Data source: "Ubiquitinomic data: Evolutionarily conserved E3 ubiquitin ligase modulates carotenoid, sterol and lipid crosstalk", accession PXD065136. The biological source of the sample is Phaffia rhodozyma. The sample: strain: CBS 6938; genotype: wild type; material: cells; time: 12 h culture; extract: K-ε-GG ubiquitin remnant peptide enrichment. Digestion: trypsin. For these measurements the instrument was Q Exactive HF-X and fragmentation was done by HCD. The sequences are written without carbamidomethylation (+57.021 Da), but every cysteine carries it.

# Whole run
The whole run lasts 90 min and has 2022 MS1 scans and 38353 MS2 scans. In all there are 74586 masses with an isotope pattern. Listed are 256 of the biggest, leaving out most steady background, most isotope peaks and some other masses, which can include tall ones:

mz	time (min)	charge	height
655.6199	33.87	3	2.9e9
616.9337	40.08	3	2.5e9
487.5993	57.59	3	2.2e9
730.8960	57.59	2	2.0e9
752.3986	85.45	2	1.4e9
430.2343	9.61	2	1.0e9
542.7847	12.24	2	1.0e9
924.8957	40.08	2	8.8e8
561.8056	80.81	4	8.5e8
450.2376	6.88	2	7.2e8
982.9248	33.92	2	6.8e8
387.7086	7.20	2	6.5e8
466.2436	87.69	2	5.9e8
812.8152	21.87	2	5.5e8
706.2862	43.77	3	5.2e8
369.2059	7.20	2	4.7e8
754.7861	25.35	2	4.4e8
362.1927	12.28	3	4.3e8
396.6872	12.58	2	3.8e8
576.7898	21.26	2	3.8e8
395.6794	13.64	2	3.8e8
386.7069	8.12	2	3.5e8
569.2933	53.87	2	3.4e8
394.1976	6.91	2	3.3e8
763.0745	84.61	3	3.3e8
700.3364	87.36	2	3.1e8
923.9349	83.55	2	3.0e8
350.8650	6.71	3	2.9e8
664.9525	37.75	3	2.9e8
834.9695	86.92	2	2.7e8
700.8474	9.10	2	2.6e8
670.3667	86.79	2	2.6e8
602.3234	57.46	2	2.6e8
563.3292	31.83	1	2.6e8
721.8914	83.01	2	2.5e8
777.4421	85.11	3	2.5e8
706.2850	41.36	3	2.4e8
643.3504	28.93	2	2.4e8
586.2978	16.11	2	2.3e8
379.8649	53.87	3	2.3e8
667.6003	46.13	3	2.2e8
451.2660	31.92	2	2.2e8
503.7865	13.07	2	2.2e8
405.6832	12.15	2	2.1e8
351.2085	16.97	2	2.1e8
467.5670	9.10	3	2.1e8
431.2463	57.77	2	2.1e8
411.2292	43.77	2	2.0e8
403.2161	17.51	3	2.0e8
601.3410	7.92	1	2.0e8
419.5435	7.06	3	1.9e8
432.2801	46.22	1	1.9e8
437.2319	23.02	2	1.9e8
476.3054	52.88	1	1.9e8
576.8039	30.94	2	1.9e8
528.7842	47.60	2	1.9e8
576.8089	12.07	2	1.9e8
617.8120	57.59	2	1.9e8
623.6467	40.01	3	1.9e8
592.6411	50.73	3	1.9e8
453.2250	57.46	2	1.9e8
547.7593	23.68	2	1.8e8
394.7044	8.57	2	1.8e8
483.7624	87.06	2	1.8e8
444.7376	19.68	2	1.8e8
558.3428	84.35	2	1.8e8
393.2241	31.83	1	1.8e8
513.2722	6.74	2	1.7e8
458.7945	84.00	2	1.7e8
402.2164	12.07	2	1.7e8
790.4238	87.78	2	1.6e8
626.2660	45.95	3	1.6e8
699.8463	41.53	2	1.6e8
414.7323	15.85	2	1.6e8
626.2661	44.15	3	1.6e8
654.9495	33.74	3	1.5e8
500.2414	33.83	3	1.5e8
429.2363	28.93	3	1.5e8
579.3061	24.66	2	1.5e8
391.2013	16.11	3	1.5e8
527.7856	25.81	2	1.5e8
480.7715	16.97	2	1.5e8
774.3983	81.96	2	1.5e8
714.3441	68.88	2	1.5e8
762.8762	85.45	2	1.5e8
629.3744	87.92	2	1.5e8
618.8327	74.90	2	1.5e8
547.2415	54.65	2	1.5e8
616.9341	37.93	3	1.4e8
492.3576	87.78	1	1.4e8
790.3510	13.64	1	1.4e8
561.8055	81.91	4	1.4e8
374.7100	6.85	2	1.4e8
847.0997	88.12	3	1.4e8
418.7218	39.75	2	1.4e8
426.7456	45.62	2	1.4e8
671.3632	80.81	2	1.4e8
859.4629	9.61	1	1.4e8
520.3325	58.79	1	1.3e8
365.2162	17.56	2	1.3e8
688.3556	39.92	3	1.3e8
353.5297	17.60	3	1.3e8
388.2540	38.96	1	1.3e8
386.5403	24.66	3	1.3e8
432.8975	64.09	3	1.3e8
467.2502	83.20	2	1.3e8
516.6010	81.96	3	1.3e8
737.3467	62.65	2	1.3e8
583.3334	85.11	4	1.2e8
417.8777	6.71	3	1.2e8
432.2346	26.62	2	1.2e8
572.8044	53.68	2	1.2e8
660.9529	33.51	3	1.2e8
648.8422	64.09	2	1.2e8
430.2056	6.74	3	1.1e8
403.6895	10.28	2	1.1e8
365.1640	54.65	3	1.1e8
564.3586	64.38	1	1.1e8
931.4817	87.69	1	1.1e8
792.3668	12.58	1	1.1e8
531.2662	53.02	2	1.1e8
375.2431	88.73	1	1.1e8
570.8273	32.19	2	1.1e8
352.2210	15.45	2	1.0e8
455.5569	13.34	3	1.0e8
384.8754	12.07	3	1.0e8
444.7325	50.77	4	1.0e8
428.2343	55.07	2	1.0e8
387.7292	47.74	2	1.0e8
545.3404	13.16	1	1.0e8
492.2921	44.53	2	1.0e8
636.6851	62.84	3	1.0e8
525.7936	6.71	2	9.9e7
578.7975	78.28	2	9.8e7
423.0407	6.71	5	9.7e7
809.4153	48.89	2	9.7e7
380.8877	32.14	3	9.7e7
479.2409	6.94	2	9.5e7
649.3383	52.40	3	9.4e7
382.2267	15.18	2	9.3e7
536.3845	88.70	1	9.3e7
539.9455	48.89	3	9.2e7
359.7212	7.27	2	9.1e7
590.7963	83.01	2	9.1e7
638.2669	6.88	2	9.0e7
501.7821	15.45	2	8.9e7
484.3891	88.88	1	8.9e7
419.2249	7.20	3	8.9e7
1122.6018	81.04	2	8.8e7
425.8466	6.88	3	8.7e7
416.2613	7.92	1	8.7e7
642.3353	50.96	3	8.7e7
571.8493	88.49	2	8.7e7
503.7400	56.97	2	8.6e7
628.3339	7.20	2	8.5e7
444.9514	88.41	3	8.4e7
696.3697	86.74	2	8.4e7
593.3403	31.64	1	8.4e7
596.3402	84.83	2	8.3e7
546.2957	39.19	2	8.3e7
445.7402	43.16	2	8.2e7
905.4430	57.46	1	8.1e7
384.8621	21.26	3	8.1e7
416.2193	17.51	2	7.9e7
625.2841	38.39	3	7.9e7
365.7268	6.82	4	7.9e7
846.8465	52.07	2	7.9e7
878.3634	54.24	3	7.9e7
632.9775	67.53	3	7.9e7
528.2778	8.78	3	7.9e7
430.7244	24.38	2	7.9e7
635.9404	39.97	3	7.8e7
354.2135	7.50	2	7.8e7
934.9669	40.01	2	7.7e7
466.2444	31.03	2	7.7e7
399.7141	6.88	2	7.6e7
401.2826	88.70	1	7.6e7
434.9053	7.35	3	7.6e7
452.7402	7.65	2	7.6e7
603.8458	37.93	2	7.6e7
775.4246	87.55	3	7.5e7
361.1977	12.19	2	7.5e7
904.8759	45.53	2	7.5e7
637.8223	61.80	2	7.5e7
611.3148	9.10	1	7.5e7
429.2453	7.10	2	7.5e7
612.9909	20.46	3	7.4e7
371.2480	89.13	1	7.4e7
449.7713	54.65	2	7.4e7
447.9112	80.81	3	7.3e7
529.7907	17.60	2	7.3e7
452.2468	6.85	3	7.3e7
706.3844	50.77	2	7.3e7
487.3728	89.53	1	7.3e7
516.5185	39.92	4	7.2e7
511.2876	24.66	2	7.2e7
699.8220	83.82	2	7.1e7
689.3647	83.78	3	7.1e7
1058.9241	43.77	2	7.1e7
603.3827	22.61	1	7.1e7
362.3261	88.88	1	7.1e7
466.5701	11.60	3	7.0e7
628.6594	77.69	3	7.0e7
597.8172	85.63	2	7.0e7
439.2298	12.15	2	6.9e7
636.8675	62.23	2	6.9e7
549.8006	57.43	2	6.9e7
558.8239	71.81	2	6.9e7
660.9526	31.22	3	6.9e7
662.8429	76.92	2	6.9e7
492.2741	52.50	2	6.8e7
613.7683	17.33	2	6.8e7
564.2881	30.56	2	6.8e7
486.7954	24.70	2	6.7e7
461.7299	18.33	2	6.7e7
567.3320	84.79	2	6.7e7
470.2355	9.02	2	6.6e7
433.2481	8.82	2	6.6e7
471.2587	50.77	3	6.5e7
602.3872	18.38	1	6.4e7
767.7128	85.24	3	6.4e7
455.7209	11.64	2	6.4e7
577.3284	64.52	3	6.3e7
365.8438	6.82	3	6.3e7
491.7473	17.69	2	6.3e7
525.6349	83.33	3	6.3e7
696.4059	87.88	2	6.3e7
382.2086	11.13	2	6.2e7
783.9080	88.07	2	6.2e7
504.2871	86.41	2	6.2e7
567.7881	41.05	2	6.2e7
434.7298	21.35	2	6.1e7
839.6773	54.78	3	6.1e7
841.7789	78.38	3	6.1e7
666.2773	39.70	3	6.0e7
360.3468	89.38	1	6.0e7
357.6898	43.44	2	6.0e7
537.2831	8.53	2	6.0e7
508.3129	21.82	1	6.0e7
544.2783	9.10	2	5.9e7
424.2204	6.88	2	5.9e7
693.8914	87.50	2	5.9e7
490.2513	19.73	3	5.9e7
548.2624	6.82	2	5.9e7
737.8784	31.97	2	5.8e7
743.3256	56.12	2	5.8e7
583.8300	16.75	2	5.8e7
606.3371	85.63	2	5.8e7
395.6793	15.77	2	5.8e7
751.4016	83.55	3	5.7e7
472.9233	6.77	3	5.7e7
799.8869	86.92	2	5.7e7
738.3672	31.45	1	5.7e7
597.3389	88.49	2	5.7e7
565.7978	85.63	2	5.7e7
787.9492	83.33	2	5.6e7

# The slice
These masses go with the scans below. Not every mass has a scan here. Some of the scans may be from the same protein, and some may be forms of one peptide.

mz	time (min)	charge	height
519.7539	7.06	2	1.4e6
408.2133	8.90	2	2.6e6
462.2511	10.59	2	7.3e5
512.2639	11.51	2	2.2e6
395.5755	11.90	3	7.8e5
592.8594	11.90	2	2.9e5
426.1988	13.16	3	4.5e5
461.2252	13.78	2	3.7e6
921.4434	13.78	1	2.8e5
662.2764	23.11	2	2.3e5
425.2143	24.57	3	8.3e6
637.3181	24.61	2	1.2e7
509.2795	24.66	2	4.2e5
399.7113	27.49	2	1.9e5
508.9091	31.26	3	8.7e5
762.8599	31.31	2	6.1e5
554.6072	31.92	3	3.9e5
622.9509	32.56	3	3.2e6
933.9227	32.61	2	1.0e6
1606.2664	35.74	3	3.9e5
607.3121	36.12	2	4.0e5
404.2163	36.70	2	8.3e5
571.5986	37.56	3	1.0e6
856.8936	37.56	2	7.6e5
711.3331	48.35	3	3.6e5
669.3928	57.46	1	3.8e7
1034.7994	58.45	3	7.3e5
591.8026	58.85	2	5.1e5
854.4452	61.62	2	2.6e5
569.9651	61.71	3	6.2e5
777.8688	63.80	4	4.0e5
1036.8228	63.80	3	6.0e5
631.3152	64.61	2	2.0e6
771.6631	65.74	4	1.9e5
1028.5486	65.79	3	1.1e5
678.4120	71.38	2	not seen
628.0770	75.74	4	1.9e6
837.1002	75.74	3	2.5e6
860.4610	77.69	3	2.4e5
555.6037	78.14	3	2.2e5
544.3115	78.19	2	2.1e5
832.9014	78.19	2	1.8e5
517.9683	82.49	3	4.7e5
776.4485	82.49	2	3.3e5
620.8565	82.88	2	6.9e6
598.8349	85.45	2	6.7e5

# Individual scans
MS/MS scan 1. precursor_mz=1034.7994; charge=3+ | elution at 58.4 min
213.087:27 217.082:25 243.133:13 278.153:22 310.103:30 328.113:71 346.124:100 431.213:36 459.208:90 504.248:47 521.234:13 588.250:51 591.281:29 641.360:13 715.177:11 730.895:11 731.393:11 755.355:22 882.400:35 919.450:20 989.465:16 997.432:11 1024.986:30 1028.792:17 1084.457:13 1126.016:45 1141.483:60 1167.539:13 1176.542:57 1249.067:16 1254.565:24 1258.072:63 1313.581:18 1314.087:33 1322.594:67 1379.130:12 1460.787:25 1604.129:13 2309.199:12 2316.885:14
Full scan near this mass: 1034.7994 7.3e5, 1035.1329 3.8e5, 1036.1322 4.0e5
Matched peaks:
y2 +MK	278.15
y4 +PE	504.25
y5 +S	591.28
y7 +YQ	882.40
y8 +D	997.43
y9 +S	1084.46
y10 +G	1141.48
y11 +L	1254.57
y16++	989.47
y17++ +A	1024.99
y19++ +SD	1126.02
y20++ +T	1176.54
y21++ +Y	1258.07
y22++ +E	1322.59
y23++ +I	1379.13
b3 +[Acetyl]-STD	346.12
b4 +I	459.21
b5 +E	588.25
y20-H2O++	1167.54
y21-H2O++	1249.07
y22-H2O++	1313.58
y22-NH3++	1314.09
b2-H2O	213.09
b3-H2O	328.11
a4	431.21
precursor-H2O+++	1028.79
TD internal	217.08
IE internal	243.13
Proposed sequence: [Acetyl]-STDIEYTSDAHK[GG]ESKLGSDYQSPEMK [65%]; [Acetyl]-STDIEYTSDAHKESK[GG]LGSDYQSPEMK [35%]
Protein: Phosphate transporter (A0A0F7SWZ6, Phaffia rhodozyma)

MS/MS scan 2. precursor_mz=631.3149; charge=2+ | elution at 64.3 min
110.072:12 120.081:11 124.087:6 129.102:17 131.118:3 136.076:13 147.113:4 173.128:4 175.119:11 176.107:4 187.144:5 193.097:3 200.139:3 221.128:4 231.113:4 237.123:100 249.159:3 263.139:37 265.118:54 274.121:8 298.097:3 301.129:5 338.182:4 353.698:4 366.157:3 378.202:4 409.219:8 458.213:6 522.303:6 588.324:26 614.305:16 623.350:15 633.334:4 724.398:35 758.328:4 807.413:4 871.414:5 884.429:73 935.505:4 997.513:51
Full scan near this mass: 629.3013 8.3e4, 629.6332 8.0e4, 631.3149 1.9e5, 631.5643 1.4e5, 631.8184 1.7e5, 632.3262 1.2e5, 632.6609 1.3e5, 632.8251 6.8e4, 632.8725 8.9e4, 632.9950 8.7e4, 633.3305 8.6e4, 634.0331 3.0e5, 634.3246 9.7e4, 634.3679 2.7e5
Matched peaks:
y1 +R	175.12
y2 +Y	338.18
y3 +A	409.22
y4 +L	522.30
y5 +T	623.35
y6 +T	724.40
y7 +C	884.43
y8 +I	997.51
b2 +TY	265.12
b3 +I	378.20
y6-H2O++	353.70
a2	237.12
IC internal	274.12
imm(Y)	136.08
Proposed sequence: TYICTTLAYR [99%]
Protein: Predicted membrane protein (A0A0F7SRY2, Phaffia rhodozyma)

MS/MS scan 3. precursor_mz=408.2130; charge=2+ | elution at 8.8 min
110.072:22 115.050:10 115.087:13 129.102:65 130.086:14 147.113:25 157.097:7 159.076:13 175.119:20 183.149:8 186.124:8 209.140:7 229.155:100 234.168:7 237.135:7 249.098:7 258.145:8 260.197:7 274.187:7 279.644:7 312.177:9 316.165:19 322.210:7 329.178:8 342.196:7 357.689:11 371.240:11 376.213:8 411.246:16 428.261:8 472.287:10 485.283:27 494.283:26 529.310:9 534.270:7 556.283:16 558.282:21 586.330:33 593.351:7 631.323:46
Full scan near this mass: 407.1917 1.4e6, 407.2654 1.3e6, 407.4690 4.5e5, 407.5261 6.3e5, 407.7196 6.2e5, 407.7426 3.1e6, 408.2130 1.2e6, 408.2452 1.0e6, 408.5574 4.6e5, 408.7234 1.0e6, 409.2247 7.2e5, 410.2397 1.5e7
Matched peaks:
y1 +R	175.12
y2 +H	312.18
y3 +V	411.25
y4 +M[Oxidation]	558.28
y4++	279.64
y5++ +V	329.18
y6++ +G	357.69
b2 +TG	159.08
b3 +V	258.15
y4-CH4SO	494.28
y5-CH4SO	593.35
precursor-CH4SO++	376.21
imm(H)	110.07
Proposed sequence: TGVM[Oxidation]VHR [99%]
Protein: Phosphoribosylglycinamide formyltransferase (A0A0F7SH95, Phaffia rhodozyma)

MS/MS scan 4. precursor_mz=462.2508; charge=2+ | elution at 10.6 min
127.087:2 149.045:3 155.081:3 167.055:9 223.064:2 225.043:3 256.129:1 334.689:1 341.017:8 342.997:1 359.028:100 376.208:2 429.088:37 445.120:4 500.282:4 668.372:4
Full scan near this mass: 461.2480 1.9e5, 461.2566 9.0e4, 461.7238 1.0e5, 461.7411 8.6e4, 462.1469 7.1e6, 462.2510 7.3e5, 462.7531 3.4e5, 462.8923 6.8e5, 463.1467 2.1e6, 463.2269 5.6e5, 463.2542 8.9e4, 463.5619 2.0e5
Matched peaks:
y6	500.28
y8 +PA	668.37
y8++	334.69
b2 +GP	155.08
b3 +T	256.13
y9-H2O++	376.21
a2	127.09
Proposed sequence: GPTPAPAAGGK [90%]
Protein: Zinc finger protein 706 (A0A0F7SG17, Phaffia rhodozyma)

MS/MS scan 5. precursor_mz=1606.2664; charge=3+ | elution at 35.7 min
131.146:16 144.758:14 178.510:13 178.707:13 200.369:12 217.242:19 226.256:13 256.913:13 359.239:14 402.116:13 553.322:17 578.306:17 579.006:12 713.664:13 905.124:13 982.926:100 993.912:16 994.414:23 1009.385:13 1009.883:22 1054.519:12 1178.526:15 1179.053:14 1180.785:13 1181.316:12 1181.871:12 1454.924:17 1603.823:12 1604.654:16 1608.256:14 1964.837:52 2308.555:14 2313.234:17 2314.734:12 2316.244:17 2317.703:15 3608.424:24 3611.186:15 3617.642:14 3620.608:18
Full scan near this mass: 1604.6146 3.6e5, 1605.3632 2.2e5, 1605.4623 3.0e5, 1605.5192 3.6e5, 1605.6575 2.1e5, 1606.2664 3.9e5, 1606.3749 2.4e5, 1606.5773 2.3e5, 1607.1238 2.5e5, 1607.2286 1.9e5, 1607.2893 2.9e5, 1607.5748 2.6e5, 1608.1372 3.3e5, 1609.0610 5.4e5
Matched peaks: none made
Proposed sequence: unassigned

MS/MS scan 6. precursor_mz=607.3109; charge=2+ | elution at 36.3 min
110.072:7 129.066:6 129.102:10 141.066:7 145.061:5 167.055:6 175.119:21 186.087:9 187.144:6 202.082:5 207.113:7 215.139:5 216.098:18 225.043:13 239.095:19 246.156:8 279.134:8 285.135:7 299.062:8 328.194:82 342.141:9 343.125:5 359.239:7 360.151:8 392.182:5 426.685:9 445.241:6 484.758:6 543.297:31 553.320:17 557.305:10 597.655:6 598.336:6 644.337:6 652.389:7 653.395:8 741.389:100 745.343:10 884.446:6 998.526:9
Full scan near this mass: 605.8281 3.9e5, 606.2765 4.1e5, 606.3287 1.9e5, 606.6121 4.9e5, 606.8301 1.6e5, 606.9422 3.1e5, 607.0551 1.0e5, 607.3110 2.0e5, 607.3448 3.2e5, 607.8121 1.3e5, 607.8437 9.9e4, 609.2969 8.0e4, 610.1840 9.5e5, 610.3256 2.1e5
Matched peaks:
y1 +R	175.12
y5	557.31
y6 +S	644.34
y7 +P	741.39
y10 +SGL	998.53
b2 +TN	216.10
b4 +SG	360.15
b4-H2O	342.14
b4-NH3	343.13
Proposed sequence: TNSGLPSPPSTR [99%]
Protein: Mitotic phosphoprotein (A0A0F7SLR6, Phaffia rhodozyma)

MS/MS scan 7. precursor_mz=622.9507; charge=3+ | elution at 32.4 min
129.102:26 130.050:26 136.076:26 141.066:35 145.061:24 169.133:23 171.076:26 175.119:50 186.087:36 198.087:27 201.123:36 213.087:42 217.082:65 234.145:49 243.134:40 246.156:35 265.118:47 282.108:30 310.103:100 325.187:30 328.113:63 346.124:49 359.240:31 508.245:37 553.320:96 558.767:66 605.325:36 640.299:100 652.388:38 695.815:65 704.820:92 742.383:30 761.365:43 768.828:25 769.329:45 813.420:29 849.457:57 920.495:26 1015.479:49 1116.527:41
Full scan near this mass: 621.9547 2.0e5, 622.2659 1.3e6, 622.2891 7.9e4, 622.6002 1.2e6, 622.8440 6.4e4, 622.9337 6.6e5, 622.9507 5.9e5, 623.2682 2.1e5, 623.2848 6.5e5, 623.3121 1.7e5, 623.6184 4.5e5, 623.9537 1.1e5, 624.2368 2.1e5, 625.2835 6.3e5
Matched peaks:
y2 +SK	234.15
y4 +K[GG]E	605.33
y5 +H	742.38
y6 +A	813.42
y8 +SD	1015.48
y8++	508.25
y9 +T	1116.53
y9++	558.77
y10++ +Y	640.30
y11++ +E	704.82
y12++ +I	761.37
b1 +[Acetyl]-S	130.05
b3 +TD	346.12
y1-H2O	129.10
y11-H2O++	695.82
b2-H2O	213.09
b3-H2O	328.11
TD internal	217.08
IE internal	243.13
YT internal	265.12
imm(Y)	136.08
Proposed sequence: [Acetyl]-STDIEYTSDAHK[GG]ESK [95%]; [Acetyl]-STDIEYTSDAHKESK[GG] [5%]
Protein: Phosphate transporter (A0A0F7SWZ6, Phaffia rhodozyma)

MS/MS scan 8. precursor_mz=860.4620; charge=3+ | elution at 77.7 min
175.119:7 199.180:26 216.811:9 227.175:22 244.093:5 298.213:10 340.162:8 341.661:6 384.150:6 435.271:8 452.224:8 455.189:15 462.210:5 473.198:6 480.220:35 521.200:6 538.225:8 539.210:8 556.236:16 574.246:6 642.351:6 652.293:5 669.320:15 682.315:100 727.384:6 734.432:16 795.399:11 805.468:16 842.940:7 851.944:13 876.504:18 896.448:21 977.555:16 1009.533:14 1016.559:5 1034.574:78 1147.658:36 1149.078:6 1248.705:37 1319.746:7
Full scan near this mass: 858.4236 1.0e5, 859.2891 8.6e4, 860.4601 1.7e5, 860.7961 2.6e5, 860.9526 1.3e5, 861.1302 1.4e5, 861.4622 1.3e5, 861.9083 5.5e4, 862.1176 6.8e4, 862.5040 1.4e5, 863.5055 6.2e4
Matched peaks:
y3 +HPS	340.16
y7	682.32
y7++	341.66
y8 +I	795.40
y9 +T	896.45
y10 +L	1009.53
b2 +LL	227.18
b3 +A	298.21
b11++	642.35
b13-H2O++	727.38
a2	199.18
PGSTH internal	480.22
Proposed sequence: LLAATK[GG]TVQNESTVLTIPGSTHPS [90%]
Protein: Putative phospholipase (A0A0F7SND7, Phaffia rhodozyma)

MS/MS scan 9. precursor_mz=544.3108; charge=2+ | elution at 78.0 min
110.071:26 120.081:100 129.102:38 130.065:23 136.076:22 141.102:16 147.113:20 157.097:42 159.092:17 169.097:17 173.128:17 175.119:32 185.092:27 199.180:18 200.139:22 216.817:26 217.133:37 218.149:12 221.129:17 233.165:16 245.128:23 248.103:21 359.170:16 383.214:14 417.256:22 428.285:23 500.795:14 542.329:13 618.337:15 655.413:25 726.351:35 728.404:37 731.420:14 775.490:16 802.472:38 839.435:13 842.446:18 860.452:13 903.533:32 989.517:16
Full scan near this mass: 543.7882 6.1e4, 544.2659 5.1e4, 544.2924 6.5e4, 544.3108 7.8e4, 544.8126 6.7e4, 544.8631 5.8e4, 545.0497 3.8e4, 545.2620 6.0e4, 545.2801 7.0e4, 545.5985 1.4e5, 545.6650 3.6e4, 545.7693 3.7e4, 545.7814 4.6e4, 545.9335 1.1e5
Matched peaks:
y1 +K	147.11
y2 +A	218.15
y4 +PL	428.29
y5 +N	542.33
y6 +L	655.41
y8 +TF	903.53
y9++ +P	500.80
b2 +SP	185.09
y1-H2O	129.10
y2-H2O	200.14
a2	157.10
imm(F)	120.08
Proposed sequence: SPTFLNPLAK [99%]
Protein: Phosphoribosylglycinamide formyltransferase (A0A0F7SH95, Phaffia rhodozyma)

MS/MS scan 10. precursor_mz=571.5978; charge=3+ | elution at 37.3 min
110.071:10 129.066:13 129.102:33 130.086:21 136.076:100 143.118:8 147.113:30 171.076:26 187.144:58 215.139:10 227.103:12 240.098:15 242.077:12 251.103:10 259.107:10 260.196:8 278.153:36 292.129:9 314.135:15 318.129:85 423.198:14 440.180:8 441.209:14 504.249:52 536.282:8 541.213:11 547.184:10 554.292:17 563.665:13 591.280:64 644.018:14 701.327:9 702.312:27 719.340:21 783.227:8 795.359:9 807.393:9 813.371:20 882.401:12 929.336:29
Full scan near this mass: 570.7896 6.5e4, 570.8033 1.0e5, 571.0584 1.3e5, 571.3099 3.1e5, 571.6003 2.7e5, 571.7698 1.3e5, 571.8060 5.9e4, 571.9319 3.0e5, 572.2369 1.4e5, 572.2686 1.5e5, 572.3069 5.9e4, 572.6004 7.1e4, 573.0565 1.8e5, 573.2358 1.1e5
Matched peaks:
y1 +K	147.11
y2 +M	278.15
y4 +PE	504.25
y5 +S	591.28
y6 +Q	719.34
y7 +Y	882.40
y1-H2O	129.10
y1-NH3	130.09
y6-H2O	701.33
y6-NH3	702.31
b3-H2O	441.21
b4-H2O	554.29
b7-H2O	813.37
PE internal	227.10
YQ internal	292.13
SPE internal	314.14
imm(Y)	136.08
Proposed sequence: ESK[GG]LGSDYQSPEMK [90%]
Protein: Phosphate transporter (A0A0F7SWZ6, Phaffia rhodozyma)

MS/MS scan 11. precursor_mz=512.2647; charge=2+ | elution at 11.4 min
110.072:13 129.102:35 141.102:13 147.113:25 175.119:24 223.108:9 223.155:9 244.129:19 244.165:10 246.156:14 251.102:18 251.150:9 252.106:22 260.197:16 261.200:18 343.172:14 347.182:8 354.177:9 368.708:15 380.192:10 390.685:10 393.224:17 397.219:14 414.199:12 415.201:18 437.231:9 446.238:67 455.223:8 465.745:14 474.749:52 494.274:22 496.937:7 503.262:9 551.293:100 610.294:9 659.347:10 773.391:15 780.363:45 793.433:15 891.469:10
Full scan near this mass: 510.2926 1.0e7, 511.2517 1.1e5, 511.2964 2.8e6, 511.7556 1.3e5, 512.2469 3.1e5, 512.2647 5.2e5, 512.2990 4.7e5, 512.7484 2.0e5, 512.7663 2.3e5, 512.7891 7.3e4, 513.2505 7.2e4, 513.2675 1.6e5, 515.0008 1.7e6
Matched peaks:
y1 +R	175.12
y2 +A	246.16
y3 +F	393.22
y4 +T	494.27
y5 +G	551.29
y6 +K[GG]	793.43
y6++	397.22
b3-H2O	455.22
precursor-H2O++	503.26
Proposed sequence: ETK[GG]GTFAR [99%]
Protein: Putative phospholipase (A0A0F7SND7, Phaffia rhodozyma)

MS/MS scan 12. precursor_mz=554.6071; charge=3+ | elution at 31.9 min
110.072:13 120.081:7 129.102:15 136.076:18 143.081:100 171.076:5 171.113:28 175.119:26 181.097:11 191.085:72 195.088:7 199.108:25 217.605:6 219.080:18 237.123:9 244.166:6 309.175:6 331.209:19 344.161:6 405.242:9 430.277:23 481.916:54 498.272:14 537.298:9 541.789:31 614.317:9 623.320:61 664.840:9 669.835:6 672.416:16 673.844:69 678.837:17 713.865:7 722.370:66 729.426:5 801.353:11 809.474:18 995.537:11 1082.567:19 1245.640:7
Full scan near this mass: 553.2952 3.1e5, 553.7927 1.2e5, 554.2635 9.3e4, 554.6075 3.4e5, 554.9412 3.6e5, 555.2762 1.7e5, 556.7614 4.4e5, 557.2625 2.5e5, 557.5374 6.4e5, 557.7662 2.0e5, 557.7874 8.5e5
Matched peaks:
y1 +R	175.12
y3 +GV	331.21
y4 +V	430.28
y5 +K[GG]	672.42
y6 +H	809.47
y6++	405.24
y8 +GE	995.54
y8++	498.27
y9 +S	1082.57
y9++	541.79
y10 +Y	1245.64
y10++	623.32
y11++ +T	673.84
y12++ +P	722.37
y12+++	481.92
b2 +SM	219.08
y10-H2O++	614.32
y11-H2O++	664.84
a2	191.09
PT-CO internal	171.11
PT-H2O internal	181.10
PT internal	199.11
imm(H)	110.07
imm(Y)	136.08
Proposed sequence: SMPTYSGEHK[GG]VGVR [99%]
Protein: Putative phospholipase (A0A0F7SND7, Phaffia rhodozyma)

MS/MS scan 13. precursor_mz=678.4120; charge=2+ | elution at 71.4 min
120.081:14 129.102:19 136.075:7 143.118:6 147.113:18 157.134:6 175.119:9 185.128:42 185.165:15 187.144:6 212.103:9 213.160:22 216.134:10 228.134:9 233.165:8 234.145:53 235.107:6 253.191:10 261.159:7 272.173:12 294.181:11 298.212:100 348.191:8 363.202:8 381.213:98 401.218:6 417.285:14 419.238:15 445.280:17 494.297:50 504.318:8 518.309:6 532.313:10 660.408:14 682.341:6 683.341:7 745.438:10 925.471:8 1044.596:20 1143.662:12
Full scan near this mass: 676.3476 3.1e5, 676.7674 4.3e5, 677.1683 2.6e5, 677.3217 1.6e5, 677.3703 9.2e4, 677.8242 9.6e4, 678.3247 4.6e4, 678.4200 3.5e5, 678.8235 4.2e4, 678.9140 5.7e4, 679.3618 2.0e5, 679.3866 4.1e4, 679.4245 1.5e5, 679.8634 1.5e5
Matched peaks:
y1 +R	175.12
y2 +P	272.17
y3 +F	419.24
y4 +V	518.31
y6 +NL	745.44
y7++ +K[GG]	494.30
y8 +G	1044.60
y9 +V	1143.66
b2 +VL	213.16
a2	185.17
imm(F)	120.08
Proposed sequence: VLVGK[GG]NLVFPR [99%]
Protein: Uncharacterized protein (A0A0F7SGG0, Phaffia rhodozyma)

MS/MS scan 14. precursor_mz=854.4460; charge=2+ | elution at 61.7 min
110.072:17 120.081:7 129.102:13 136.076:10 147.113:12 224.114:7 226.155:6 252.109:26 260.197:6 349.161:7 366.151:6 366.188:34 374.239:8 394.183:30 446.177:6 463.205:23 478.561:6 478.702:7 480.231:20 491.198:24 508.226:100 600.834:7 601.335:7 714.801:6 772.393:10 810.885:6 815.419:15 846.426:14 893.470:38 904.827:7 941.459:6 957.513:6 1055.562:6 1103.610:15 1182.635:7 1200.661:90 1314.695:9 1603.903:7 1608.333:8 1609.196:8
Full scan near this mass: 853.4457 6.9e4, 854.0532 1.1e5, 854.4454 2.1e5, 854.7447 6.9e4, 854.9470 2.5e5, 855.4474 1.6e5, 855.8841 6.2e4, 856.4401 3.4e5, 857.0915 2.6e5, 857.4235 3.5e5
Matched peaks:
y1 +K	147.11
y2 +L	260.20
y3 +N	374.24
y8	893.47
y10 +PI	1103.61
y11 +P	1200.66
y11++	600.83
y12 +N	1314.70
b4	394.18
b5 +N	508.23
b8 +PPI	815.42
y1-H2O	129.10
b5-NH3	491.20
b15-H2O++	772.39
a4	366.19
a5	480.23
NH-CO internal	224.11
NH internal	252.11
HNP internal	349.16
NHN internal	366.15
NHNP internal	463.21
imm(H)	110.07
imm(F)	120.08
y11++ iso1	601.34
Proposed sequence: AANHNPPIPSSTFNLK [90%]
Protein: Phosphoribosylglycinamide formyltransferase (A0A0F7SH95, Phaffia rhodozyma)

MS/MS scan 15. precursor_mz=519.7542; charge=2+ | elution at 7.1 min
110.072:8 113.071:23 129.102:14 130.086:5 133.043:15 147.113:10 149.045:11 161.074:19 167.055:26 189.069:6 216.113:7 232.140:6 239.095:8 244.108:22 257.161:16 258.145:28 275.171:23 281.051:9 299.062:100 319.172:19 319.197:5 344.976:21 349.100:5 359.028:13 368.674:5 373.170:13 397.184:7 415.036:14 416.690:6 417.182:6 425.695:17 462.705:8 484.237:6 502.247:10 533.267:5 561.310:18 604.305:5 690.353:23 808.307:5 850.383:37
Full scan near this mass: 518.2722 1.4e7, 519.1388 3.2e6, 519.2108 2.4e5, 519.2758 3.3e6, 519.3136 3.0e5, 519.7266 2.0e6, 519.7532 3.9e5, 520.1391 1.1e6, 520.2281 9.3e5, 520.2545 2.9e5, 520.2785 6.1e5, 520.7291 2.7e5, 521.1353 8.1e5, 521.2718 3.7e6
Matched peaks:
y1 +K	147.11
y1-H2O	129.10
y1-NH3	130.09
imm(H)	110.07
Proposed sequence: HANKDYYK [60%]
Protein: Uncharacterized protein (A0A0F7SE61, Phaffia rhodozyma), if the peptide is right

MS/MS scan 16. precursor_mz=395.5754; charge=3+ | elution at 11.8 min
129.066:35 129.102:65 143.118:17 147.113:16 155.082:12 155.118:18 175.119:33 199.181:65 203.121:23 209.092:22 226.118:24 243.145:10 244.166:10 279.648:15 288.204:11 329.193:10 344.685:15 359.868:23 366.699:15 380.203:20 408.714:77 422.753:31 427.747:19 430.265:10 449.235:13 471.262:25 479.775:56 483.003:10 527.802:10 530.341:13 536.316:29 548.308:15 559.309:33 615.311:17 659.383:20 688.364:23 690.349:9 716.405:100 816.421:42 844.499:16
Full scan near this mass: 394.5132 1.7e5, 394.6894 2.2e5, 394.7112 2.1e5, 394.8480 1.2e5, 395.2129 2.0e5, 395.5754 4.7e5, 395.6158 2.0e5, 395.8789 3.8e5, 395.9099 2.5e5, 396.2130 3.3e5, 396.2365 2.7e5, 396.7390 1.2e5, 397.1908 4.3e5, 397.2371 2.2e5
Matched peaks:
y1 +R	175.12
y2 +I	288.20
y3 +K[GG]	530.34
y4 +E	659.38
y5 +G	716.41
y6 +K	844.50
y6++	422.75
y7++ +N	479.78
y8++ +I	536.32
y7-NH3++	471.26
y8-NH3++	527.80
a2	199.18
Proposed sequence: LINKGEK[GG]IR [99%]
Protein: Putative phospholipase (A0A0F7SND7, Phaffia rhodozyma)

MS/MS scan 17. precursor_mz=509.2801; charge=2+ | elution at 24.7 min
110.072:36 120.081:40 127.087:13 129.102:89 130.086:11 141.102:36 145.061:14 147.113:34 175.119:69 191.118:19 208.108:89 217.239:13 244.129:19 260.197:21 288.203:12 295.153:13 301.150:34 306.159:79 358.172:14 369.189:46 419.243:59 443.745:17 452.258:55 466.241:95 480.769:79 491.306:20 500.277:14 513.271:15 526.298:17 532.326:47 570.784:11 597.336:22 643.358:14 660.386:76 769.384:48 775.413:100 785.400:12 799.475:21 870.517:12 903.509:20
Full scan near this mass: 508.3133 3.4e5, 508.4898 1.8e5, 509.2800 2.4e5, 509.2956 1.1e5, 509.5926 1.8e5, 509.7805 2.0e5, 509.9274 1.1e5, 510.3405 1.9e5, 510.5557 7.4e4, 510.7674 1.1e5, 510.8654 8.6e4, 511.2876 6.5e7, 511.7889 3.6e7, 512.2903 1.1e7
Matched peaks:
y1 +R	175.12
y2 +M	306.16
y3 +I	419.24
y4 +L	532.33
y5 +Q	660.39
y6 +D	775.41
b2 +K[GG]D	358.17
y5-NH3	643.36
precursor-H2O++	500.28
Proposed sequence: K[GG]DQLIMR [99%]
Protein: Putative phospholipase (A0A0F7SND7, Phaffia rhodozyma)

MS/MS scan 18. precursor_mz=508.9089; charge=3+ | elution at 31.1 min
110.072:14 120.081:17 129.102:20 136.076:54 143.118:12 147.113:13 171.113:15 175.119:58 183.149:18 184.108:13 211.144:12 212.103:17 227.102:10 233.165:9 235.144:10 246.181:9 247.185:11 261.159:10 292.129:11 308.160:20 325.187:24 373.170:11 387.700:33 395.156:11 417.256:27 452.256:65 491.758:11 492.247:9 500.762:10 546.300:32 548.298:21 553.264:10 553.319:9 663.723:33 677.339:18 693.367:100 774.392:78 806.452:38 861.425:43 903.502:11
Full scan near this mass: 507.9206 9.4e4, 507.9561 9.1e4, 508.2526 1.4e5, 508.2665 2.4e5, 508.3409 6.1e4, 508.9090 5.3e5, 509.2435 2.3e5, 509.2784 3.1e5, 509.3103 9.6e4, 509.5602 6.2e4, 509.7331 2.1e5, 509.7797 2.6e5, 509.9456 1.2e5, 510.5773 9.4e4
Matched peaks:
y1 +R	175.12
y2 +K[GG]	417.26
y3 +M	548.30
y4 +E	677.34
y5 +P	774.39
y5++	387.70
y6 +S	861.43
b2 +LG	171.11
b4 +SD	373.17
a2	143.12
imm(Y)	136.08
Proposed sequence: LGSDYQSPEMK[GG]R [99%]
Protein: Phosphate transporter (A0A0F7SWZ6, Phaffia rhodozyma)

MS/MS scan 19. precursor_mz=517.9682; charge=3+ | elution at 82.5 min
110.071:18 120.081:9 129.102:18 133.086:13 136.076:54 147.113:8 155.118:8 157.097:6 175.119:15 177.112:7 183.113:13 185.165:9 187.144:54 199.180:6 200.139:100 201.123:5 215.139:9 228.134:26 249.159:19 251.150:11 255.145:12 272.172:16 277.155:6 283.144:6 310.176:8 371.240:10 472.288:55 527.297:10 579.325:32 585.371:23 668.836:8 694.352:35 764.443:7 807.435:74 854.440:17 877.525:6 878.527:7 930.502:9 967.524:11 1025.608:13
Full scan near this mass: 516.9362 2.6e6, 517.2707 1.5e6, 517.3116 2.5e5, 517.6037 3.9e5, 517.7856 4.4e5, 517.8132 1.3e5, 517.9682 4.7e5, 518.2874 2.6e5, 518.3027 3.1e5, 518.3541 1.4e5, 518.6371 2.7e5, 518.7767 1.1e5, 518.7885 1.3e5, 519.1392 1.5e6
Matched peaks:
y1 +R	175.12
y2 +P	272.17
y3 +V	371.24
y4 +T	472.29
y5 +L	585.37
y9	1025.61
b2 +YL	277.16
b4 +LH	527.30
b7 +PTE	854.44
b8 +I	967.52
y2-NH3	255.15
y4-NH3++	228.13
a2	249.16
imm(H)	110.07
imm(Y)	136.08
Proposed sequence: YLLHPTEILTVPR [99%]
Protein: Large ribosomal subunit protein bL21m (A0A0F7SWE5, Phaffia rhodozyma)

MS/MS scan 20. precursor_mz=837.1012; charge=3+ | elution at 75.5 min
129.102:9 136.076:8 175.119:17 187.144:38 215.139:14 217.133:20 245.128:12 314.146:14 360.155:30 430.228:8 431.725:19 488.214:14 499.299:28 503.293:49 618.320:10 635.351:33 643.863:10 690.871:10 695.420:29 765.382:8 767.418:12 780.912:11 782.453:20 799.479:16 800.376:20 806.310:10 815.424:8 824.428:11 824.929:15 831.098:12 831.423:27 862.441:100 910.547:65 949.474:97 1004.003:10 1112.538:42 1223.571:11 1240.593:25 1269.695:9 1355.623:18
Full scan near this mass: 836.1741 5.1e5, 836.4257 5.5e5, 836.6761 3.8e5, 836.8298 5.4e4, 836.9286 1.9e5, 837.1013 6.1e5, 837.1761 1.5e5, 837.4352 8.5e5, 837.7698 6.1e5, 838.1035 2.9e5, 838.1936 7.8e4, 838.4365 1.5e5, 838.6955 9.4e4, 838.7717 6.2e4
Matched peaks:
y1 +R	175.12
y4 +QSI	503.29
y5 +D	618.32
y6 +F	765.38
y7 +P	862.44
y7++	431.73
y8 +S	949.47
y9 +Y	1112.54
y10 +Q	1240.59
y11 +D	1355.62
y13++ +PF	800.38
b2 +TL	215.14
b4 +QR	499.30
b6 +PV	695.42
b7 +S	782.45
b8 +K	910.55
b11 +PFD	1269.70
b11++	635.35
b13++ +QY	780.91
b14++ +S	824.43
b17++ +PFD	1004.00
y10-NH3	1223.57
b12-NH3++	690.87
b14-H2O++	815.42
a2	187.14
precursor-H2O+++	831.10
precursor-NH3+++	831.42
PF-CO internal	217.13
PF internal	245.13
PFD internal	360.16
PFDQ internal	488.21
imm(Y)	136.08
b14++ iso1	824.93
Proposed sequence: TLQRPVSKPFDQYSPFDQSIR [99%]
Protein: Large ribosomal subunit protein bL21m (A0A0F7SWE5, Phaffia rhodozyma)

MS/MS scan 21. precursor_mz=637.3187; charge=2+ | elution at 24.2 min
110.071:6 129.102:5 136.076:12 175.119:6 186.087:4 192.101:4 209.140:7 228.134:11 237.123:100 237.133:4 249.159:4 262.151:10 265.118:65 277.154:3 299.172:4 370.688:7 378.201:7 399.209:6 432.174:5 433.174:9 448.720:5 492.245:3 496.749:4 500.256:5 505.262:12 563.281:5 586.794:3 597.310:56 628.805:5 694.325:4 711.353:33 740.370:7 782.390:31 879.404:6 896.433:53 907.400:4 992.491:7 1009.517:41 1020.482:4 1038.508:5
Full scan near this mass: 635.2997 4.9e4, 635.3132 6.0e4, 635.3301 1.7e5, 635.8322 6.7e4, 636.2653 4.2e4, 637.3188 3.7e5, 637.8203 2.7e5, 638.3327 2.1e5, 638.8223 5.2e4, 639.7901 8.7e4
Matched peaks:
y1 +R	175.12
y2 +S	262.15
y3 +H	399.21
y4 +T	500.26
y5 +P	597.31
y6 +N	711.35
y7 +A	782.39
y8 +N	896.43
y8++	448.72
y9 +L	1009.52
y9++	505.26
y10++ +Y	586.79
b2 +TY	265.12
b3 +L	378.20
b4 +N	492.25
b5 +A	563.28
y6-NH3	694.33
y8-NH3	879.40
y9-NH3	992.49
y9-NH3++	496.75
a2	237.12
precursor-NH3++	628.81
NA internal	186.09
LN internal	228.13
YL-CO internal	249.16
YL internal	277.15
LNA internal	299.17
imm(H)	110.07
imm(Y)	136.08
Proposed sequence: TYLNANPTHSR [99%]
Protein: Phosphoribosylglycinamide formyltransferase (A0A0F7SH95, Phaffia rhodozyma)

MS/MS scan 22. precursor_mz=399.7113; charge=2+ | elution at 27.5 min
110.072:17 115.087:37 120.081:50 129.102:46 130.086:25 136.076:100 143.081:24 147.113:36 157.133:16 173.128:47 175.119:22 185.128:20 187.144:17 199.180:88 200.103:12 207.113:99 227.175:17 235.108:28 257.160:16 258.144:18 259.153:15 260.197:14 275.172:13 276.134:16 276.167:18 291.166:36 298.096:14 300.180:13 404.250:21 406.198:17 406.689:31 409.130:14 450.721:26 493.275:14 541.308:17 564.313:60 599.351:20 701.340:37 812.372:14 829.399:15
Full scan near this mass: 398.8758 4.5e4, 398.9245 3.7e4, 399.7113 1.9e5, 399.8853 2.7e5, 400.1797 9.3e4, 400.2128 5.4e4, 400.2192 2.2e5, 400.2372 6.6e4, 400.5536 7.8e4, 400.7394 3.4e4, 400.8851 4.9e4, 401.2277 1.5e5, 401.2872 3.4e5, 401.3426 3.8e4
Matched peaks:
y1 +K	147.11
y2 +Q	275.17
y4 +AF	493.28
y5 +A	564.31
b2 +AY	235.11
y1-H2O	129.10
y1-NH3	130.09
y2-H2O	257.16
y2-NH3	258.14
a2	207.11
imm(F)	120.08
imm(Y)	136.08
Proposed sequence: AYAAFQK [98%]
Protein: Phosphoribosylglycinamide formyltransferase (A0A0F7SH95, Phaffia rhodozyma)

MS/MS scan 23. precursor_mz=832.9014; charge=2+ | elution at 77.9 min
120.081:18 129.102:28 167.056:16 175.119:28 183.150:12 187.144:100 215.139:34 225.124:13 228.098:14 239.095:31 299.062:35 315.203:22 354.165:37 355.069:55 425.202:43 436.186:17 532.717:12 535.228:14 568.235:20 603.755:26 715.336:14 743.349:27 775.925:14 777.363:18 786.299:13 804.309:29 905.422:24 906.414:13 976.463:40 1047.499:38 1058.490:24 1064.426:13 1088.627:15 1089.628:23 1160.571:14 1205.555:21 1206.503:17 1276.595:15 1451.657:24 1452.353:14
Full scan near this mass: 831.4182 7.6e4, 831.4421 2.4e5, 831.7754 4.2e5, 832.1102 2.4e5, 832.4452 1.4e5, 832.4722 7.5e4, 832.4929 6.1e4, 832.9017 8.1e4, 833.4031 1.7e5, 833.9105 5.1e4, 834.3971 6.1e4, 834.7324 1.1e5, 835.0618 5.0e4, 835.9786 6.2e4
Matched peaks:
y3 +CEK	436.19
y6 +GHL	743.35
y9 +SDI	1058.49
y10 +F	1205.56
y11 +A	1276.60
b2 +TI	215.14
y1-H2O	129.10
a2	187.14
imm(F)	120.08
Proposed sequence: TISSAFSDIGHLCEK [90%]
Protein: Transcription initiation factor IIB (A0A0F7SFW0, Phaffia rhodozyma)

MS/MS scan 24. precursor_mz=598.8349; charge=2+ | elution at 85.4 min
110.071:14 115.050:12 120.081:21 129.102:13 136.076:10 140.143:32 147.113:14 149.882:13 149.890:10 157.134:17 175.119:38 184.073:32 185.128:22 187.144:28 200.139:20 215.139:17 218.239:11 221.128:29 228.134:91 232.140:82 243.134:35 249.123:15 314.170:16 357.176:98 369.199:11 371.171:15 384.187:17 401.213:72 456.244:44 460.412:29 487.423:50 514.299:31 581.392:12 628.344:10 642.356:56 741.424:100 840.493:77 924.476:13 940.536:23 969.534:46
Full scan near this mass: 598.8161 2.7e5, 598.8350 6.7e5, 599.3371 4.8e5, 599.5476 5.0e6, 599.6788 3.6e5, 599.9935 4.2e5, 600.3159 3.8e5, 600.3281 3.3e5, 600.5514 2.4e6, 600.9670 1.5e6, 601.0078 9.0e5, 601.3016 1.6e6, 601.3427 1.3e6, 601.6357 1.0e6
Matched peaks:
y1 +R	175.12
y3 +EP	401.21
y4 +I	514.30
y5 +N	628.34
b2 +LE	243.13
y3-NH3	384.19
a2	215.14
Proposed sequence: LEVLNNIEPR [65%]
Protein: Zinc finger protein 740 (A0A0F7SIQ0, Phaffia rhodozyma), if the peptide is right

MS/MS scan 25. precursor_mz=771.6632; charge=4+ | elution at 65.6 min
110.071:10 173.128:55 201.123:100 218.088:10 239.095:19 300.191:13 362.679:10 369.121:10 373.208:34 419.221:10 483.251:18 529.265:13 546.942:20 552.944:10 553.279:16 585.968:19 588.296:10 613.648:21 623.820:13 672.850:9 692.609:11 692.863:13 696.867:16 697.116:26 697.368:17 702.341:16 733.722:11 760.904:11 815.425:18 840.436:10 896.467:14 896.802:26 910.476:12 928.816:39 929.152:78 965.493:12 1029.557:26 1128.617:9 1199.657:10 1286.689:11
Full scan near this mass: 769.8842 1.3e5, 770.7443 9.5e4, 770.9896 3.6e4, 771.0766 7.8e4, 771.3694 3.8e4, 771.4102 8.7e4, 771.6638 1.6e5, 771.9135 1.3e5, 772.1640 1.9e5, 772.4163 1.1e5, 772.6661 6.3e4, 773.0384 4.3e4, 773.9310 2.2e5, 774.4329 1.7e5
Matched peaks:
y3 +PEK	373.21
y5 +SQ	588.30
y6 +N	702.34
y7 +L	815.43
y9 +TL	1029.56
y10 +V	1128.62
y11 +A	1199.66
y12 +S	1286.69
y14++ +PH	760.90
y17++ +PTT	910.48
y23+++	840.44
y25+++ +PA	896.47
y26+++ +P	928.82
y26++++	696.87
b2 +SL	201.12
b3 +V	300.19
y4-H2O	483.25
y18-H2O++	965.49
b13-NH3++	672.85
a2	173.13
imm(H)	110.07
y26++++ iso1	697.12
y26++++ iso2	697.37
y25+++ iso1	896.80
y26+++ iso1	929.15
Proposed sequence: SLVPPAPSHHIQPTTPHSAVTLLNSQPEK [99%]
Protein: Large ribosomal subunit protein bL21m (A0A0F7SWE5, Phaffia rhodozyma)

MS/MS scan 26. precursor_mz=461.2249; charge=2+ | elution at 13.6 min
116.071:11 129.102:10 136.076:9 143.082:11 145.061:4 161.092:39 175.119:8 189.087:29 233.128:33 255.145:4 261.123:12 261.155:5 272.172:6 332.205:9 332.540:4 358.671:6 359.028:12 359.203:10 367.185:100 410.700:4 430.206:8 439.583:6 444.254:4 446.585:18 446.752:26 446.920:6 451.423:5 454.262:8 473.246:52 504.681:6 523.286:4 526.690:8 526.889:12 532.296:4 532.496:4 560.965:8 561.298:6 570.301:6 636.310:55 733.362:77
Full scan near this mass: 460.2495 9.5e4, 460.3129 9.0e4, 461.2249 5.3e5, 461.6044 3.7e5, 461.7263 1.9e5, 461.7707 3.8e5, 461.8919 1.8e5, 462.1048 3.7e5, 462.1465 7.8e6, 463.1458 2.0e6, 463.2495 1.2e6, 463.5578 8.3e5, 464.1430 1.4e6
Matched peaks:
y1 +R	175.12
y2 +P	272.17
y3 +S	359.20
y4 +N	473.25
y5 +Y	636.31
y6 +P	733.36
y6++	367.19
y7++ +S	410.70
b2 +TS	189.09
y2-NH3	255.15
y6-NH3++	358.67
a2	161.09
PY-CO internal	233.13
PY internal	261.12
imm(Y)	136.08
Proposed sequence: TSPYNSPR [99%]
Protein: Mitotic phosphoprotein (A0A0F7SLR6, Phaffia rhodozyma)

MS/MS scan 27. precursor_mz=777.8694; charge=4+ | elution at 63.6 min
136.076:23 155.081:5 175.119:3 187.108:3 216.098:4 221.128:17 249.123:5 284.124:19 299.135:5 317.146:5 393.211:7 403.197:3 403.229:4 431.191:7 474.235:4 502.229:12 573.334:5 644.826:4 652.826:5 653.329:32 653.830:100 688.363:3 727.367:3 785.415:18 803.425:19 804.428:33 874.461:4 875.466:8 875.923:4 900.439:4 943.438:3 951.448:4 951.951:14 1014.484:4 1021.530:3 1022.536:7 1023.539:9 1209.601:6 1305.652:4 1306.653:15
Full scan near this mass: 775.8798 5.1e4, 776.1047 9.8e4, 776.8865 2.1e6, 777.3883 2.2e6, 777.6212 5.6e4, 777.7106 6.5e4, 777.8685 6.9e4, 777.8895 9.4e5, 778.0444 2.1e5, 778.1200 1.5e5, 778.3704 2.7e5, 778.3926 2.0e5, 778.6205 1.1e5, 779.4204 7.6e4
Matched peaks:
y1 +R	175.12
y3 +VE	403.23
y5 +AV	573.33
y6 +D	688.36
y7 +P	785.42
y7++	393.21
y8 +D	900.44
y9 +N	1014.48
b6-NH3	653.33
b17-H2O++	875.92
a2	187.11
PDA internal	284.12
imm(Y)	136.08
Proposed sequence: DVAK[GG]AAQDAHTSVTTGTYYNDPDAVVER [90%]
Protein: Phosphate transporter (A0A0F7SWZ6, Phaffia rhodozyma)
Likely interfering peptide: TFPGEFAPSSTGQVK/2 at m/z 776.89, with b2 249.12, b4 403.20, y8 803.43, y9 874.46, y10 1021.53

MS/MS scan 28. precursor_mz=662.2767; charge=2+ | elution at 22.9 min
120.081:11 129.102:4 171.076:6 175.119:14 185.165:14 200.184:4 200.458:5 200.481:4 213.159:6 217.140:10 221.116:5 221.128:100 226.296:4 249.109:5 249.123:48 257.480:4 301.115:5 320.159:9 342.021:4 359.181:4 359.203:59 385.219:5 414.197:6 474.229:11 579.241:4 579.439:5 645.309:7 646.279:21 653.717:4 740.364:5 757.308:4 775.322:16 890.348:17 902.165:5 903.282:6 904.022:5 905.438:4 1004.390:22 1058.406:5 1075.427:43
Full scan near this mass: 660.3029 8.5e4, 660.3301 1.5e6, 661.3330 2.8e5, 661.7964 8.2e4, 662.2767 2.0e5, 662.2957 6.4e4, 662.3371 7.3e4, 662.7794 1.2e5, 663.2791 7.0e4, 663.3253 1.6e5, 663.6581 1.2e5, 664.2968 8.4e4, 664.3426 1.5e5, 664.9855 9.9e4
Matched peaks:
y1 +R	175.12
y3 +PS	359.20
y4 +D	474.23
y6 +GD	646.28
y7 +E	775.32
y8 +D	890.35
y9 +N	1004.39
y10 +A	1075.43
b2 +TF	249.12
b3 +A	320.16
y7-H2O	757.31
y10-NH3	1058.41
a2	221.13
AND internal	301.12
imm(F)	120.08
Proposed sequence: TFANDEGDDPSR [99%]
Protein: Transcription initiation factor IIB (A0A0F7SFW0, Phaffia rhodozyma)

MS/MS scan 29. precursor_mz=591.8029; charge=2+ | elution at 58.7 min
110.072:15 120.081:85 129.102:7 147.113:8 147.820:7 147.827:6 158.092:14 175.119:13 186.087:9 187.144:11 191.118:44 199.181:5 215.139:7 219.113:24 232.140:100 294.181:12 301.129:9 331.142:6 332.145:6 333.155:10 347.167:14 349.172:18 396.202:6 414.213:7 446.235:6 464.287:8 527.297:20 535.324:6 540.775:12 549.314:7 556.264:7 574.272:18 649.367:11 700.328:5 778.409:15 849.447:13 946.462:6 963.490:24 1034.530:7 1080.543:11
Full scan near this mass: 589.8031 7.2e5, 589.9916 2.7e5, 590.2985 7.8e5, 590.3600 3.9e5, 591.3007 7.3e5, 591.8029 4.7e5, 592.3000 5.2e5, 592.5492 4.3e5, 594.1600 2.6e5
Matched peaks: none made
Proposed sequence: no peptide assigned
Seems to contain ions of: FANAENAGLFK/2 at m/z 591.30, with y1 147.11, b2 219.11, y2 294.18, b3 333.16, y4 464.29, y5 535.32, y6 649.37, y7 778.41, y8 849.45, y9 963.49, y10 1034.53

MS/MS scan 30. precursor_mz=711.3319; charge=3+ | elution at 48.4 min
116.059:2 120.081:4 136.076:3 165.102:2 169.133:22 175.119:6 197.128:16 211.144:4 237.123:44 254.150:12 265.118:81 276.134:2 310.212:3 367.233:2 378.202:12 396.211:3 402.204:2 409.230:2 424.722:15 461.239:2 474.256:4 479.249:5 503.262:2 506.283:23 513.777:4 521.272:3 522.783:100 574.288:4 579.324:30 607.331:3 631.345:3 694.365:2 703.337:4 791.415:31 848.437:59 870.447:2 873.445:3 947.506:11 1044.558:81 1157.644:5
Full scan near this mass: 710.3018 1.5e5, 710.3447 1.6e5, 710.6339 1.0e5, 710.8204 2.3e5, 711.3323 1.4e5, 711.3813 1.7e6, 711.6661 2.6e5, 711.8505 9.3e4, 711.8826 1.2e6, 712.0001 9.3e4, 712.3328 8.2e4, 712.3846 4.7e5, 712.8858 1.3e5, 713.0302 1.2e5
Matched peaks:
y1 +R	175.12
y6	703.34
y8 +GL	873.45
b2 +FQ	276.13
imm(F)	120.08
imm(Y)	136.08
Proposed sequence: FQNVNHGPSDYGLESSQPR [75%]
Protein: Large ribosomal subunit protein bL21m (A0A0F7SWE5, Phaffia rhodozyma), if the peptide is right

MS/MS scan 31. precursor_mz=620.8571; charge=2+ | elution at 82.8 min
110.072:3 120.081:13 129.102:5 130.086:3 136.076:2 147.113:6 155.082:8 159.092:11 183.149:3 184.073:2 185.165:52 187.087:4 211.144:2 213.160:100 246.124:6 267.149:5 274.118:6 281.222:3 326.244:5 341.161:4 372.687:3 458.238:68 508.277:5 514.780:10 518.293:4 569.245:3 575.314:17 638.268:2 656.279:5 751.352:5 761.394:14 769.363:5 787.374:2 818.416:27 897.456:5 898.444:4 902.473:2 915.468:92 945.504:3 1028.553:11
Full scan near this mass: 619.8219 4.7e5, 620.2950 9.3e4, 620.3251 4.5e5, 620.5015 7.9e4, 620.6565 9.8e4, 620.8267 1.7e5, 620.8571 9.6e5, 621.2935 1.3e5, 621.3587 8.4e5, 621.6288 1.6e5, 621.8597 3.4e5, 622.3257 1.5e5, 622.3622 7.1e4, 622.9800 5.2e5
Matched peaks:
y1 +K	147.11
y5	518.29
y6 +G	575.31
y7 +W	761.39
y8 +G	818.42
y9 +P	915.47
y9++	458.24
y10 +L	1028.55
y10++	514.78
b2 +VL	213.16
b3 +L	326.24
y1-H2O	129.10
y1-NH3	130.09
y7-NH3++	372.69
y9-H2O	897.46
y9-NH3	898.44
a2	185.17
PG internal	155.08
LP-CO internal	183.15
LP internal	211.14
PGW internal	341.16
PGWGGN internal	569.25
imm(W)	159.09
Proposed sequence: VLLPGWGGNSIK [99%]
Protein: Hsp10-like protein (A0A0F7SR70, Phaffia rhodozyma)

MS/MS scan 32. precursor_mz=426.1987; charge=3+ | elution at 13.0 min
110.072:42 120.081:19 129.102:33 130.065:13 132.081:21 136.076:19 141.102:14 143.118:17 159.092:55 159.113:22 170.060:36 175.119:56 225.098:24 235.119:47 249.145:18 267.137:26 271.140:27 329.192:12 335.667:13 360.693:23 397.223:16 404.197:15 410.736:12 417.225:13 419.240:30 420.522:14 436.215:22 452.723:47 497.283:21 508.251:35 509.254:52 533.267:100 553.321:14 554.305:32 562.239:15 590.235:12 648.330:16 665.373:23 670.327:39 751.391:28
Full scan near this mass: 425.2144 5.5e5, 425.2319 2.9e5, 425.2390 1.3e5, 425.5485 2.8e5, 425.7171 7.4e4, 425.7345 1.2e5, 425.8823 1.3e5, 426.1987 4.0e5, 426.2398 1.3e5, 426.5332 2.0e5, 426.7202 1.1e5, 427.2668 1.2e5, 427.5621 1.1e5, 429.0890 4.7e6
Matched peaks:
y1 +R	175.12
y4 +SSS	436.22
y5 +P	533.27
y5++	267.14
y6 +H	670.33
y6++	335.67
y7++ +H	404.20
y8++ +P	452.72
precursor-NH3+++	420.52
imm(H)	110.07
imm(W)	159.09
Proposed sequence: WADPHHPSSSR [99%]
Protein: Mitotic phosphoprotein (A0A0F7SLR6, Phaffia rhodozyma)

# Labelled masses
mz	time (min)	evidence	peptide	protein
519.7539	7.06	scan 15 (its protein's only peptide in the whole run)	HANKDYYK (uncertain)	Uncharacterized protein (A0A0F7SE61), if the peptide is right (rests on one peptide)
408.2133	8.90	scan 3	TGVM[Oxidation]VHR	Phosphoribosylglycinamide formyltransferase (A0A0F7SH95)
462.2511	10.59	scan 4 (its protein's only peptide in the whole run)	GPTPAPAAGGK	Zinc finger protein 706 (A0A0F7SG17) (rests on one peptide)
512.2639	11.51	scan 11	ETK[GG]GTFAR	Putative phospholipase (A0A0F7SND7)
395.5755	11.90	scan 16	LINKGEK[GG]IR	Putative phospholipase (A0A0F7SND7)
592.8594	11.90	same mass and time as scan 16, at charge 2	LINKGEK[GG]IR	Putative phospholipase (A0A0F7SND7)
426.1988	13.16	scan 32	WADPHHPSSSR	Mitotic phosphoprotein (A0A0F7SLR6)
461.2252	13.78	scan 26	TSPYNSPR	Mitotic phosphoprotein (A0A0F7SLR6)
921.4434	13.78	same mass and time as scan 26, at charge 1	TSPYNSPR	Mitotic phosphoprotein (A0A0F7SLR6)
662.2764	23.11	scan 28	TFANDEGDDPSR	Transcription initiation factor IIB (A0A0F7SFW0)
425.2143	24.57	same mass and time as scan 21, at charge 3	TYLNANPTHSR	Phosphoribosylglycinamide formyltransferase (A0A0F7SH95)
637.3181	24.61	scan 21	TYLNANPTHSR	Phosphoribosylglycinamide formyltransferase (A0A0F7SH95)
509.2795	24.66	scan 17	K[GG]DQLIMR	Putative phospholipase (A0A0F7SND7)
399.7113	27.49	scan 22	AYAAFQK	Phosphoribosylglycinamide formyltransferase (A0A0F7SH95)
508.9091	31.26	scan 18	LGSDYQSPEMK[GG]R	Phosphate transporter (A0A0F7SWZ6)
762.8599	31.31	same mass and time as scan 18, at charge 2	LGSDYQSPEMK[GG]R	Phosphate transporter (A0A0F7SWZ6)
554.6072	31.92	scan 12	SMPTYSGEHK[GG]VGVR	Putative phospholipase (A0A0F7SND7)
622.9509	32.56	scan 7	[Acetyl]-STDIEYTSDAHK[GG]ESK (site uncertain)	Phosphate transporter (A0A0F7SWZ6)
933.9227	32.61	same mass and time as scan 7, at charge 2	[Acetyl]-STDIEYTSDAHK[GG]ESK (site uncertain)	Phosphate transporter (A0A0F7SWZ6)
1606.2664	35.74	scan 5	unknown	-
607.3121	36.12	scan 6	TNSGLPSPPSTR	Mitotic phosphoprotein (A0A0F7SLR6)
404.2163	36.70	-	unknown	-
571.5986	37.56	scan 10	ESK[GG]LGSDYQSPEMK	Phosphate transporter (A0A0F7SWZ6)
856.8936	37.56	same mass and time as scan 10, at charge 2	ESK[GG]LGSDYQSPEMK	Phosphate transporter (A0A0F7SWZ6)
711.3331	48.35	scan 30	FQNVNHGPSDYGLESSQPR (uncertain)	Large ribosomal subunit protein bL21m (A0A0F7SWE5), if the peptide is right
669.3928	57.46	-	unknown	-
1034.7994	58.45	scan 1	[Acetyl]-STDIEYTSDAHK[GG]ESKLGSDYQSPEMK (site uncertain)	Phosphate transporter (A0A0F7SWZ6)
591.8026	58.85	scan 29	unknown	-
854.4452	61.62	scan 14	AANHNPPIPSSTFNLK	Phosphoribosylglycinamide formyltransferase (A0A0F7SH95)
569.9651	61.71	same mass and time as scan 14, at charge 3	AANHNPPIPSSTFNLK	Phosphoribosylglycinamide formyltransferase (A0A0F7SH95)
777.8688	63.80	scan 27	DVAK[GG]AAQDAHTSVTTGTYYNDPDAVVER	Phosphate transporter (A0A0F7SWZ6)
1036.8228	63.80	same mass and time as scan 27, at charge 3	DVAK[GG]AAQDAHTSVTTGTYYNDPDAVVER	Phosphate transporter (A0A0F7SWZ6)
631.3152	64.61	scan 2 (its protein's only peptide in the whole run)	TYICTTLAYR	Predicted membrane protein (A0A0F7SRY2) (rests on one peptide)
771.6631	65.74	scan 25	SLVPPAPSHHIQPTTPHSAVTLLNSQPEK	Large ribosomal subunit protein bL21m (A0A0F7SWE5)
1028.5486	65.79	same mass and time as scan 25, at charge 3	SLVPPAPSHHIQPTTPHSAVTLLNSQPEK	Large ribosomal subunit protein bL21m (A0A0F7SWE5)
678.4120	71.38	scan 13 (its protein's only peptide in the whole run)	VLVGK[GG]NLVFPR	Uncharacterized protein (A0A0F7SGG0) (rests on one peptide)
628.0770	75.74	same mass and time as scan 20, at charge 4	TLQRPVSKPFDQYSPFDQSIR	Large ribosomal subunit protein bL21m (A0A0F7SWE5)
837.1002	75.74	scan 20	TLQRPVSKPFDQYSPFDQSIR	Large ribosomal subunit protein bL21m (A0A0F7SWE5)
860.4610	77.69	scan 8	LLAATK[GG]TVQNESTVLTIPGSTHPS	Putative phospholipase (A0A0F7SND7)
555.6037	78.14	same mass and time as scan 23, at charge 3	TISSAFSDIGHLCEK	Transcription initiation factor IIB (A0A0F7SFW0)
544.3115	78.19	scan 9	SPTFLNPLAK	Phosphoribosylglycinamide formyltransferase (A0A0F7SH95)
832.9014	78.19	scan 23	TISSAFSDIGHLCEK	Transcription initiation factor IIB (A0A0F7SFW0)
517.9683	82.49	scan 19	YLLHPTEILTVPR	Large ribosomal subunit protein bL21m (A0A0F7SWE5)
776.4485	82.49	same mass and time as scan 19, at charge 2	YLLHPTEILTVPR	Large ribosomal subunit protein bL21m (A0A0F7SWE5)
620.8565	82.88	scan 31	VLLPGWGGNSIK	Hsp10-like protein (A0A0F7SR70)
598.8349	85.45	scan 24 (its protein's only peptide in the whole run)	LEVLNNIEPR (uncertain)	Zinc finger protein 740 (A0A0F7SIQ0), if the peptide is right (rests on one peptide)

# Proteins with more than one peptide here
- Scans 1, 7, 10, 18 and 27: 5 peptides of Phosphate transporter (A0A0F7SWZ6, Phaffia rhodozyma). These scans cover residues 2-28 and 260-287 of its 540 residues.
- Scans 3, 9, 14, 21 and 22: 5 peptides of Phosphoribosylglycinamide formyltransferase (A0A0F7SH95, Phaffia rhodozyma). These scans cover residues 47-73, 102-111, 134-140 and 146-152 of its 205 residues.
- Scans 6, 26 and 32: 3 peptides of Mitotic phosphoprotein (A0A0F7SLR6, Phaffia rhodozyma). These scans cover residues 102-113, 123-130 and 279-289 of its 401 residues.
- Scans 8, 11, 12, 16 and 17: 5 peptides of Putative phospholipase (A0A0F7SND7, Phaffia rhodozyma). These scans cover residues 27-40, 49-56, 229-235, 248-256 and 343-366 of its 438 residues.
- Scans 19, 20 and 25: 3 peptides of Large ribosomal subunit protein bL21m (A0A0F7SWE5, Phaffia rhodozyma). These scans cover residues 45-73, 84-96 and 194-214 of its 226 residues. Scan 30 may belong here too.
- Scans 23 and 28: 2 peptides of Transcription initiation factor IIB (A0A0F7SFW0, Phaffia rhodozyma). These scans cover residues 76-87 and 132-146 of its 416 residues.